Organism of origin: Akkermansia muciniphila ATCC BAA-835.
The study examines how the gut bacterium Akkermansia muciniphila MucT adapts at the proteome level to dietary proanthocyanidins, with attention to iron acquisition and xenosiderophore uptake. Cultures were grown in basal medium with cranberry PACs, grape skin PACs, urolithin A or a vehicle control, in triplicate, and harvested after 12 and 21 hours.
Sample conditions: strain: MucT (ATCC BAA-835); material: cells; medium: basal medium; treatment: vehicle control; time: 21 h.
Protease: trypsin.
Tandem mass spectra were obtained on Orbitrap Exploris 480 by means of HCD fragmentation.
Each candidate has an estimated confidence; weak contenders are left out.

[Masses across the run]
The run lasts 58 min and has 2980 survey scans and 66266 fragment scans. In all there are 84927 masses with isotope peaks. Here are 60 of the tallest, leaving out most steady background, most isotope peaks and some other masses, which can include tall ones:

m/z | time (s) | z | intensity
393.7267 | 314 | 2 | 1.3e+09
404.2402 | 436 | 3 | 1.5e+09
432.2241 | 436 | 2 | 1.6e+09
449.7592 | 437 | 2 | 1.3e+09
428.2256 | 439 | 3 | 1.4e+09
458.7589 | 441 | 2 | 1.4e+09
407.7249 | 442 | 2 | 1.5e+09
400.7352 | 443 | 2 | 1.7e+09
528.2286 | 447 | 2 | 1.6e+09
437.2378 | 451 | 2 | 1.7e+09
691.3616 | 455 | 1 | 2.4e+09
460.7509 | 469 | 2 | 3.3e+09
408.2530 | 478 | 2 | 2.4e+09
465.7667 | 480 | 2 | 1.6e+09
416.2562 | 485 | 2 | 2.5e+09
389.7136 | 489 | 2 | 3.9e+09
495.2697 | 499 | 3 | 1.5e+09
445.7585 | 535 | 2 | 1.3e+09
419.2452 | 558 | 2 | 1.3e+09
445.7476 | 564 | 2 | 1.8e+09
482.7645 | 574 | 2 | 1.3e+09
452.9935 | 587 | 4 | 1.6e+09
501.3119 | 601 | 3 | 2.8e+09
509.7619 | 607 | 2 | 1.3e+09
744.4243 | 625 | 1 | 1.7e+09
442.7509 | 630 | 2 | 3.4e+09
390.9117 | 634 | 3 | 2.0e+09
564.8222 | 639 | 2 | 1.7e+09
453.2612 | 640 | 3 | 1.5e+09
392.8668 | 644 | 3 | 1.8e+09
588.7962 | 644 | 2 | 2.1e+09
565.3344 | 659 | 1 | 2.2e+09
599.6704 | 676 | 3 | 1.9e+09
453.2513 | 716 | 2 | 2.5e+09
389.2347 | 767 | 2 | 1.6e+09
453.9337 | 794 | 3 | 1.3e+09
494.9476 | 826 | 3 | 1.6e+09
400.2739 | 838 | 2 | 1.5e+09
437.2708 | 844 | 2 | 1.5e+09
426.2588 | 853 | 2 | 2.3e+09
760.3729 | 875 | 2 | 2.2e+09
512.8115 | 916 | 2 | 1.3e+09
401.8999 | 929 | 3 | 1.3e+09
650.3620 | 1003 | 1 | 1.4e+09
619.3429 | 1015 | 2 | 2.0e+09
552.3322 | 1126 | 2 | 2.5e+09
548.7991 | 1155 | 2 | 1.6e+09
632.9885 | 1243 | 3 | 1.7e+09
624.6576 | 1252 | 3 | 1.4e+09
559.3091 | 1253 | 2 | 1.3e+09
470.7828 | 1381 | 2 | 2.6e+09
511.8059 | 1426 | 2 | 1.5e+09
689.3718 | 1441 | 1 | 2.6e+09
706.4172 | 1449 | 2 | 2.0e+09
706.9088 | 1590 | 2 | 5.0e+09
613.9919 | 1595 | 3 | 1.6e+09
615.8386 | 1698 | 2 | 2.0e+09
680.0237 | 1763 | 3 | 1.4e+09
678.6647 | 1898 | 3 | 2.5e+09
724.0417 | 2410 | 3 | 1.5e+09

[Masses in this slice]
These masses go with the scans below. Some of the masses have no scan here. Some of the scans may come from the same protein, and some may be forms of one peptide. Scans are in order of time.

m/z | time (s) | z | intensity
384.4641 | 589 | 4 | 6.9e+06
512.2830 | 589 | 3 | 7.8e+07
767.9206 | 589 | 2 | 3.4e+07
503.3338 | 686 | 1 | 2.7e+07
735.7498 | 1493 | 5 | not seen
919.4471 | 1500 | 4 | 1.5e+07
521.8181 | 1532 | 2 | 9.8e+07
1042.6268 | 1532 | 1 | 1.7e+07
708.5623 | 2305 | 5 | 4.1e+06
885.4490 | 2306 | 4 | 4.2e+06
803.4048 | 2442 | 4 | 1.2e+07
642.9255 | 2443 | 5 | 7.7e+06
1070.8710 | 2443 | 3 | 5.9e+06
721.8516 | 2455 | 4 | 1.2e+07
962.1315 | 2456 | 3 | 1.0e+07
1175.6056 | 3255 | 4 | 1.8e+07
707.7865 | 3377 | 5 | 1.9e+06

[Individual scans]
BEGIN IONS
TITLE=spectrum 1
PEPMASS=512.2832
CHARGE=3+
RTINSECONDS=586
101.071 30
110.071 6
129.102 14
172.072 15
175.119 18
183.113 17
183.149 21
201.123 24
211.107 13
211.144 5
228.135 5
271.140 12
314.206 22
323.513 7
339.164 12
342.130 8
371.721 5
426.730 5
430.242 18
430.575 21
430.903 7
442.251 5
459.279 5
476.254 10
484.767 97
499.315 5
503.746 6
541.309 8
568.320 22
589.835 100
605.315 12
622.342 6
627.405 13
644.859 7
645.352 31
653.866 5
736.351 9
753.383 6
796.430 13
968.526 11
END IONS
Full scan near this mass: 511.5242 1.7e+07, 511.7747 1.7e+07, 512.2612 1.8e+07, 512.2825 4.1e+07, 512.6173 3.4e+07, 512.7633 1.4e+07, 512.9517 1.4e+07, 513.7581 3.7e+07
Ion assignments: 175.12: y1+ +R | 499.32: y4+ +PAR | 627.41: y5+ +K | 314.21: y5++ | 371.72: y6++ +D | 968.53: y8+ +PE | 484.77: y8++ | 541.31: y9++ +I | 589.84: y10++ +P | 653.87: y11++ +Q | 476.25: y8-NH3++ | 644.86: y11-H2O++ | 645.35: y11-NH3++ | 211.11: b2-H2O+ | 339.16: b3-H2O+ | 201.12: a2+ | 183.15: int. PI-CO | 211.14: int. PI | 228.14: int. VQ | 342.13: int. PED | 101.07: imm Q
Best match: EVQPIPEDKPARR, high
Likely interfering peptide: GNVMYAGRR (2+), giving 172.07: b2+ | 271.14: b3+ | 459.28: y4+ | 622.34: y5+ | 753.38: y6+

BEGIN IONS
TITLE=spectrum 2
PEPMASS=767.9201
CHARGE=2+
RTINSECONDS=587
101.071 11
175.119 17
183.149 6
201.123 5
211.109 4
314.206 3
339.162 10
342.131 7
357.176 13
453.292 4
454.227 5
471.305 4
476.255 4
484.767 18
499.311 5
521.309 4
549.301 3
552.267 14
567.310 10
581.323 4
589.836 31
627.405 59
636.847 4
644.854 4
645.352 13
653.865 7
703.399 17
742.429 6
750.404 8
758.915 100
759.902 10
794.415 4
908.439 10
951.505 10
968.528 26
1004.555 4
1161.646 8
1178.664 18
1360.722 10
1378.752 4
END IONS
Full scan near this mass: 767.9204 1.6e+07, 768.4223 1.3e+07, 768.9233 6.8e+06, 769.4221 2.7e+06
The same neutral mass as scan 1, at another charge and at about the same time. The peaks in common include that scan's y1+, y4+, y5+, y8+, y8++, y10++ and y11++.
Ion assignments: 175.12: y1+ +R | 499.31: y4+ +PAR | 627.41: y5+ +K | 742.43: y6+ +D | 968.53: y8+ +PE | 484.77: y8++ | 1178.66: y10+ +PI | 589.84: y10++ | 653.87: y11++ +Q | 703.40: y12++ +V | 357.18: b3+ +EVQ | 454.23: b4+ +P | 567.31: b5+ +I | 908.44: b8+ +PED | 1360.72: b12+ | 951.51: y8-NH3+ | 476.26: y8-NH3++ | 1161.65: y10-NH3+ | 581.32: y10-NH3++ | 644.85: y11-H2O++ | 645.35: y11-NH3++ | 211.11: b2-H2O+ | 339.16: b3-H2O+ | 549.30: b5-H2O+ | 201.12: a2+ | 758.92: prec-H2O++ | 342.13: int. PED | 453.29: int. KPAR | 552.27: int. PIPED | 101.07: imm Q
Best match: EVQPIPEDKPARR, high

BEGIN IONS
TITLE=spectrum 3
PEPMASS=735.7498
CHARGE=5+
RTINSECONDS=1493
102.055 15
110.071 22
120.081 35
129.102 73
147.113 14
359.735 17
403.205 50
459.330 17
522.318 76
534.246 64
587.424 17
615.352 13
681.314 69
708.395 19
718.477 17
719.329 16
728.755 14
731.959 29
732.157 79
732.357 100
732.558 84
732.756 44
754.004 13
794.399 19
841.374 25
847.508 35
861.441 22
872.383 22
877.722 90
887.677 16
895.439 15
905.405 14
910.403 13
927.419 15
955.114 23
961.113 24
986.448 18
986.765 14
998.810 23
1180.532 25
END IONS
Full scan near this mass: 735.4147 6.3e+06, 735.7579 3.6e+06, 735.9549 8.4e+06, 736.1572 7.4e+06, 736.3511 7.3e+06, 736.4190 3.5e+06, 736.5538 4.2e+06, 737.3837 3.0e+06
Ion assignments: 403.21: y4+ | 534.25: y5+ +M | 681.31: y6+ +F | 794.40: y7+ +L | 895.44: y8+ +T | 961.11: b26+++ | 998.81: b27+++ +L | 102.06: imm E | 110.07: imm H | 120.08: imm F
Best match: RMPQTGEEAESPQKGDSWQHKGDTVTLFMNGGR, low

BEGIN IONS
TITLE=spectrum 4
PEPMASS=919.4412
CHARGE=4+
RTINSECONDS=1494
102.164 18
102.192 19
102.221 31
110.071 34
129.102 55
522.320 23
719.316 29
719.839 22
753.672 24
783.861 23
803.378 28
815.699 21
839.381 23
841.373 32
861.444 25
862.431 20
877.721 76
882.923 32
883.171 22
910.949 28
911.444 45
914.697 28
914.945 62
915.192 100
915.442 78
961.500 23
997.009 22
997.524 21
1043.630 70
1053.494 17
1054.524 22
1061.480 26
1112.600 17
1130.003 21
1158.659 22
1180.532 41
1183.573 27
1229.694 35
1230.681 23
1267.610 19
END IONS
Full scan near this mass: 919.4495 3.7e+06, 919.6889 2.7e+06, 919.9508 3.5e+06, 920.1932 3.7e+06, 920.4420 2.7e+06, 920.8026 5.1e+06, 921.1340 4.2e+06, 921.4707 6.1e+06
Ion assignments: 1267.61: y12+ | 1053.49: y19++ | 803.38: b21+++ | 915.44: y16-NH3++ | 914.95: prec-H2O++++ | 915.19: prec-NH3++++ | 110.07: imm H
Best match: RMPQTGEEAESPQKGDSWQHKGDTVTLFMNGGR, low

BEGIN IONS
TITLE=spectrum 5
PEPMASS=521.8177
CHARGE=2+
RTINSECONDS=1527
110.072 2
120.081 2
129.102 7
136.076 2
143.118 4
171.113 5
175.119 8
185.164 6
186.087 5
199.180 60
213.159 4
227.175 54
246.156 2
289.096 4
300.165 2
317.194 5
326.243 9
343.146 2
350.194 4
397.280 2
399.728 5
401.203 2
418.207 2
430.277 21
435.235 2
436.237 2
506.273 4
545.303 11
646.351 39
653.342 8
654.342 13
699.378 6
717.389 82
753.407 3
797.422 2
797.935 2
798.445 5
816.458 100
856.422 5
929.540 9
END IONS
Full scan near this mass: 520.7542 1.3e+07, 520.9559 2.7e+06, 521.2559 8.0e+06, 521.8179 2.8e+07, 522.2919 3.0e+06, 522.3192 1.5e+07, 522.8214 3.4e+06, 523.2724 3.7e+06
Ion assignments: 175.12: y1+ +R | 246.16: y2+ +A | 317.19: y3+ +A | 430.28: y4+ +I | 545.30: y5+ +D | 646.35: y6+ +T | 717.39: y7+ +A | 816.46: y8+ +V | 929.54: y9+ +L | 227.18: b2+ +LL | 326.24: b3+ +V | 397.28: b4+ +A | 300.17: y3-NH3+ | 699.38: y7-H2O+ | 350.19: y7-H2O++ | 798.45: y8-H2O+ | 399.73: y8-H2O++ | 199.18: a2+ | 143.12: int. VA-CO | 171.11: int. VA | 185.16: int. LV-CO | 213.16: int. LV | 401.20: int. ATDI
Best match: LLVATDIAAR, high
Likely interfering peptide: ANCVFAPYR (2+), giving 186.09: b2+ | 289.10: b3+ | 435.24: y3+ | 506.27: y4+ | 653.34: y5+

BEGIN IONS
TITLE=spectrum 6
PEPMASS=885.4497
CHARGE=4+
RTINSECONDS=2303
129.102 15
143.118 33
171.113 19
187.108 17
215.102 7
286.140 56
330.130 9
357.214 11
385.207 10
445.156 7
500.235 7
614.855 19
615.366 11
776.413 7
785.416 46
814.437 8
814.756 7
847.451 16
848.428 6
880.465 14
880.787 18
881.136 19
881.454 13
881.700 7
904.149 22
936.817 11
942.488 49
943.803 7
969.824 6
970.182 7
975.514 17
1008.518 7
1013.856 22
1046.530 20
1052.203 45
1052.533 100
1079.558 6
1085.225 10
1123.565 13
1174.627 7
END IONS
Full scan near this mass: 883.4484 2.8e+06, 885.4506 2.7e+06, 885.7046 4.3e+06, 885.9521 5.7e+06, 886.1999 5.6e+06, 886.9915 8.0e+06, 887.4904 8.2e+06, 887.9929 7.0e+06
Ion assignments: 614.86: y10++ | 785.42: y13++ +PED | 776.41: y19+++ | 847.45: y21+++ +VN | 880.47: y22+++ +V | 904.15: y23+++ +A | 942.49: y24+++ +D | 975.51: y25+++ +V | 1013.86: y26+++ +D | 1052.20: y27+++ +D | 1085.23: y28+++ +V | 1123.57: y29+++ +D | 171.11: b2+ +GL | 286.14: b3+ +D | 385.21: b4+ +V | 500.24: b5+ +D | 143.12: a2+ | 357.21: a4+ | 187.11: int. DV-CO | 215.10: int. DV | 330.13: int. DVD | 445.16: int. DVDD | 1052.53: y27+++ iso1
Best match: GLDVDDVDAVVNFELPRDPEDYVHRIGRTAR, fairly high

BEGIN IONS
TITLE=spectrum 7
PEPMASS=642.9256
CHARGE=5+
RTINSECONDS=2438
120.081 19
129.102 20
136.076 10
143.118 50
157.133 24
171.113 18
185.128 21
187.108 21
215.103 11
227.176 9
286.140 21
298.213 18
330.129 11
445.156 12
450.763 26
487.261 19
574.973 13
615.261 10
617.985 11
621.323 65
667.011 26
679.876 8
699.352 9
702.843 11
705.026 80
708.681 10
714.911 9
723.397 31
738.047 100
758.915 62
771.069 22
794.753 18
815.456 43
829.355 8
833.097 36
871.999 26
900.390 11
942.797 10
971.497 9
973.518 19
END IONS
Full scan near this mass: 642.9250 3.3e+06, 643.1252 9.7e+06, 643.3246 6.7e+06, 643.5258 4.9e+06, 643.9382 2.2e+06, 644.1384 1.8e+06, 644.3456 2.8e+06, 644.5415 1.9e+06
Relative to scan 6, the neutral mass is about 328.18 Da lighter. Shared peaks include scan 6's b2+ and b3+. Moved by the same mass, divided by the ion's charge: scan 6's y10++ to 450.76 (y7++ here), y13++ to 621.32 (y10++ here), y19+++ to 667.01 (y16+++ here), y21+++ to 738.05 (y18+++ here), y22+++ to 771.07 (y19+++ here).
Ion assignments: 450.76: y7++ | 621.32: y10++ +PED | 574.97: y14+++ | 617.99: y15+++ +E | 667.01: y16+++ +F | 705.03: y17+++ +N | 738.05: y18+++ +V | 771.07: y19+++ +V | 794.75: y20+++ +A | 833.10: y21+++ +D | 942.80: y24+++ +DDV | 171.11: b2+ +GL | 286.14: b3+ +D | 615.26: b6+ +VDD | 829.36: b8+ +VD | 900.39: b9+ +A | 143.12: a2+ | 187.11: int. DV-CO | 215.10: int. DV | 330.13: int. DVD | 445.16: int. DVDD | 120.08: imm F | 136.08: imm Y
Best match: GLDVDDVDAVVNFELPRDPEDYVHRIGR, high

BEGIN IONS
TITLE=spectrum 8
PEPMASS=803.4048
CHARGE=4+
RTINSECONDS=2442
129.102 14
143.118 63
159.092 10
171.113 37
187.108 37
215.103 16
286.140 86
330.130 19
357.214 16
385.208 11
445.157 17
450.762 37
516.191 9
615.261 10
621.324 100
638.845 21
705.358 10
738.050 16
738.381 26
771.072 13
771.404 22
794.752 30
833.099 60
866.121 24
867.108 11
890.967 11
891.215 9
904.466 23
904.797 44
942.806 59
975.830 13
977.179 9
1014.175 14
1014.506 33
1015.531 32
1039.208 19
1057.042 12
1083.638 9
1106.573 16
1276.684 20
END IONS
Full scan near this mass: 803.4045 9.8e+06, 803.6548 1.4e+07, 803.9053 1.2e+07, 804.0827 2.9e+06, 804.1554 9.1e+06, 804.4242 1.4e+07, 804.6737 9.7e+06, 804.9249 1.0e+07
The same neutral mass as scan 7, at another charge and at about the same time. The peaks in common include that scan's b6+, y7++, y10++, y18+++, y19+++, y20+++, y21+++ and y24+++.
Ion assignments: 450.76: y7++ | 1015.53: y8+ +D | 621.32: y10++ +PE | 1057.04: y17++ | 1106.57: y18++ +V | 738.05: y18+++ | 771.07: y19+++ +V | 794.75: y20+++ +A | 833.10: y21+++ +D | 866.12: y22+++ +V | 904.47: y23+++ +D | 942.81: y24+++ +D | 975.83: y25+++ +V | 1014.18: y26+++ +D | 171.11: b2+ +GL | 286.14: b3+ +D | 385.21: b4+ +V | 615.26: b6+ +DD | 143.12: a2+ | 357.21: a4+ | 187.11: int. DV-CO | 215.10: int. DV | 330.13: int. DVD | 445.16: int. DVDD | 738.38: y18+++ iso1 | 771.40: y19+++ iso1 | 904.80: y23+++ iso1 | 1014.51: y26+++ iso1
Best match: GLDVDDVDAVVNFELPRDPEDYVHRIGR, fairly high

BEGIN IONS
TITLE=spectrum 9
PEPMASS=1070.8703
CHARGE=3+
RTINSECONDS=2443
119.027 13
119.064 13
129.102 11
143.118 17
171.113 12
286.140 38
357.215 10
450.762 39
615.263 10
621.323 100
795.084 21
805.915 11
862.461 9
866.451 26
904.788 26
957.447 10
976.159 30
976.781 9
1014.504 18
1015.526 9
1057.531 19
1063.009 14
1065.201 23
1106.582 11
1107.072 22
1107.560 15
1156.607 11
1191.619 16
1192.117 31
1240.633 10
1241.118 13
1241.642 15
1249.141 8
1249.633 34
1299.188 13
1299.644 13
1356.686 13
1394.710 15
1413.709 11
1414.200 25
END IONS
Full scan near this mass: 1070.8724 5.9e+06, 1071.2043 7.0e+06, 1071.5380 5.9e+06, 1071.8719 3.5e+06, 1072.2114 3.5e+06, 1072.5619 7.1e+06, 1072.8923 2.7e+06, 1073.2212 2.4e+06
Same neutral mass as scan 8, at another charge and at about the same time. Recurring here: that scan's b2+, b3+, b6+, y7++ and y10++.
Ion assignments: 450.76: y7++ | 1241.64: y10+ +PED | 621.32: y10++ | 1191.62: y20++ | 1249.14: y21++ +D | 1413.71: y24++ +DDV | 171.11: b2+ +GL | 286.14: b3+ +D | 615.26: b6+ +VDD | 1240.63: y21-NH3++ | 143.12: a2+ | 1065.20: prec-NH3+++ | 1192.12: y20++ iso1 | 1414.20: y24++ iso1
Best match: GLDVDDVDAVVNFELPRDPEDYVHRIGR, fairly high

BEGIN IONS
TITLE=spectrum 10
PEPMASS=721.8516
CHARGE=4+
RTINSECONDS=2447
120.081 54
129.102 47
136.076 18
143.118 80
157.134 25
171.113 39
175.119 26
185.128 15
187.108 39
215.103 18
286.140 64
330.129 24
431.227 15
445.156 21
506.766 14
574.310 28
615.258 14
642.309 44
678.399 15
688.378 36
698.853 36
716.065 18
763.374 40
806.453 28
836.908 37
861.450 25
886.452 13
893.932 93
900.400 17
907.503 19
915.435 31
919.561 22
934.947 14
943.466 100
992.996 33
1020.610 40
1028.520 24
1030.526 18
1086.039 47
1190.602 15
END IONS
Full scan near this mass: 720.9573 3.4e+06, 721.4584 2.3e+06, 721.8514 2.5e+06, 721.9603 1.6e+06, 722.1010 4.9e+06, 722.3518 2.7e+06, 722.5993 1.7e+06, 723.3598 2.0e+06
Relative to scan 9, the neutral mass is about 326.21 Da lighter. The peaks in common include scan 9's b2+, b3+ and b6+. Moved by the same mass, divided by the ion's charge: that scan's y10+ to 915.44 (y7+ here), y20++ to 1028.52 (y17++ here), y21++ to 1086.04 (y18++ here).
Ion assignments: 175.12: y1+ +R | 574.31: y4+ +YVH | 915.44: y7+ +PED | 642.31: y10++ +PRD | 698.85: y11++ +L | 763.37: y12++ +E | 836.91: y13++ +F | 893.93: y14++ +N | 943.47: y15++ +V | 993.00: y16++ +V | 1028.52: y17++ +A | 1086.04: y18++ +D | 171.11: b2+ +GL | 286.14: b3+ +D | 615.26: b6+ +VDD | 900.40: b9+ +VDA | 934.95: y15-NH3++ | 143.12: a2+ | 187.11: int. DV-CO | 215.10: int. DV | 330.13: int. DVD | 445.16: int. DVDD | 120.08: imm F | 136.08: imm Y
Best match: GLDVDDVDAVVNFELPRDPEDYVHR, high

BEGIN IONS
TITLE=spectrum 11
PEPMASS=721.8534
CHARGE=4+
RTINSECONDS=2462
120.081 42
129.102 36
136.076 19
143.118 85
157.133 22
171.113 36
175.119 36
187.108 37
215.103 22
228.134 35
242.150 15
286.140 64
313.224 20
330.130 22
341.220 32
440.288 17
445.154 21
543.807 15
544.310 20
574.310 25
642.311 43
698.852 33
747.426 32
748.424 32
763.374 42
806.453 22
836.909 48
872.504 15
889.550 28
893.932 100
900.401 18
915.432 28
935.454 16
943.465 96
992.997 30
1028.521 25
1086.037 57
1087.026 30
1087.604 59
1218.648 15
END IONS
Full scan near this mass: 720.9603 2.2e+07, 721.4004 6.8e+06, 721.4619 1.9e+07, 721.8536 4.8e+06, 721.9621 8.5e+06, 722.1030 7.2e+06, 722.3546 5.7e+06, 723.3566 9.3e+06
The same precursor as scan 10 and at about the same time. The peaks in common include that scan's y11++, y12++, y13++, y14++, y15++, y16++, y17++ and y18++.
Ion assignments: 175.12: y1+ +R | 574.31: y4+ +YVH | 915.43: y7+ +PED | 642.31: y10++ +PRD | 698.85: y11++ +L | 763.37: y12++ +E | 836.91: y13++ +F | 893.93: y14++ +N | 943.47: y15++ +V | 993.00: y16++ +V | 1028.52: y17++ +A | 1086.04: y18++ +D | 171.11: b2+ +GL | 286.14: b3+ +D | 900.40: b9+ | 143.12: a2+ | 187.11: int. DV-CO | 215.10: int. DV | 330.13: int. DVD | 445.15: int. DVDD | 120.08: imm F | 136.08: imm Y
Best match: GLDVDDVDAVVNFELPRDPEDYVHR, high
Likely interfering peptide: GAVLVEVYIMPEIPGHLPAR (3+), giving 228.13: b3+ | 341.22: b4+ | 440.29: b5+ | 747.43: y7+

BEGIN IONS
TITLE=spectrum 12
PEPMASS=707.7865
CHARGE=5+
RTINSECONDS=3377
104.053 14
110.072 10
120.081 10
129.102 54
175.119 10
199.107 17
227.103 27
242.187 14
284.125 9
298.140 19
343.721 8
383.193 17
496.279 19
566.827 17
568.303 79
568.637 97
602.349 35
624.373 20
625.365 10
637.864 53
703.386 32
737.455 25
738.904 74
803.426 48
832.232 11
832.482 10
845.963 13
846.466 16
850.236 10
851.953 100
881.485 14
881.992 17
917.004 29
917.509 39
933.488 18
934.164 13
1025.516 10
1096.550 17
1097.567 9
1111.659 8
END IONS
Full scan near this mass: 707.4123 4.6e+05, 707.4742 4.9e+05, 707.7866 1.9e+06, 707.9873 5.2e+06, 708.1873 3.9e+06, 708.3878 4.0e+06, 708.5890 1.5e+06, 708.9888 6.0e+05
Ion assignments: 175.12: y1+ +R | 343.72: y5++ | 566.83: y9++ | 602.35: y10++ +A | 637.86: y11++ +A | 703.39: y12++ +M | 738.90: y13++ +A | 803.43: y14++ +E | 851.95: y15++ +P | 568.30: y15+++ | 933.49: y25+++ | 242.19: b2+ +LK | 624.37: b6+ | 737.46: b7+ +L | 845.96: b15++ | 881.49: b16++ +A | 917.00: b17++ +A | 199.11: int. PE-CO | 227.10: int. PE | 284.13: int. PDA | 298.14: int. APE | 383.19: int. PDAV | 496.28: int. PDAVL | 104.05: imm M | 120.08: imm F | 568.64: y15+++ iso1 | 846.47: b15++ iso1 | 881.99: b16++ iso1 | 917.51: b17++ iso1
Best match: LKPDAVLPEELKEVEAAPEAMAAALFDLLRER, fairly high

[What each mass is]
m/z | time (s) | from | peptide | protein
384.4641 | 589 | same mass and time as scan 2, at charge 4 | EVQPIPEDKPARR | RNA helicase (B2UNH8)
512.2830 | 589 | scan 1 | EVQPIPEDKPARR | RNA helicase (B2UNH8)
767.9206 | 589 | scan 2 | EVQPIPEDKPARR | RNA helicase (B2UNH8)
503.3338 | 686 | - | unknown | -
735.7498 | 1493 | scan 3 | RMPQTGEEAESPQKGDSWQHKGDTVTLFMNGGR (uncertain) | RNA helicase (B2UNH8), if the peptide is right
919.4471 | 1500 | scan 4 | RMPQTGEEAESPQKGDSWQHKGDTVTLFMNGGR (uncertain) | RNA helicase (B2UNH8), if the peptide is right
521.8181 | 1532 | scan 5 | LLVATDIAAR | RNA helicase (B2UNH8)
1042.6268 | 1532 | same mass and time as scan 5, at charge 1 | LLVATDIAAR | RNA helicase (B2UNH8)
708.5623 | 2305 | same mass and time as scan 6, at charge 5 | GLDVDDVDAVVNFELPRDPEDYVHRIGRTAR | RNA helicase (B2UNH8)
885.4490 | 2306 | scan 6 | GLDVDDVDAVVNFELPRDPEDYVHRIGRTAR | RNA helicase (B2UNH8)
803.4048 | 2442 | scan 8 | GLDVDDVDAVVNFELPRDPEDYVHRIGR | RNA helicase (B2UNH8)
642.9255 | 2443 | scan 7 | GLDVDDVDAVVNFELPRDPEDYVHRIGR | RNA helicase (B2UNH8)
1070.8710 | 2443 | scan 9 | GLDVDDVDAVVNFELPRDPEDYVHRIGR | RNA helicase (B2UNH8)
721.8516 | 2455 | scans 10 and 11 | GLDVDDVDAVVNFELPRDPEDYVHR | RNA helicase (B2UNH8)
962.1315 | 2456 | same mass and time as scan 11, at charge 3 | GLDVDDVDAVVNFELPRDPEDYVHR | RNA helicase (B2UNH8)
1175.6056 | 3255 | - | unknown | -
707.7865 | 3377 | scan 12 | LKPDAVLPEELKEVEAAPEAMAAALFDLLRER | RNA helicase (B2UNH8)

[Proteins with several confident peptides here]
- Scans 1, 2, 5, 6, 7, 8, 9, 10, 11 and 12: 6 peptides of RNA helicase (Amuc_0452, B2UNH8). These scans cover residues 297-337, 394-425 and 429-441 of its 604 residues. Scans 3 and 4 may belong here too.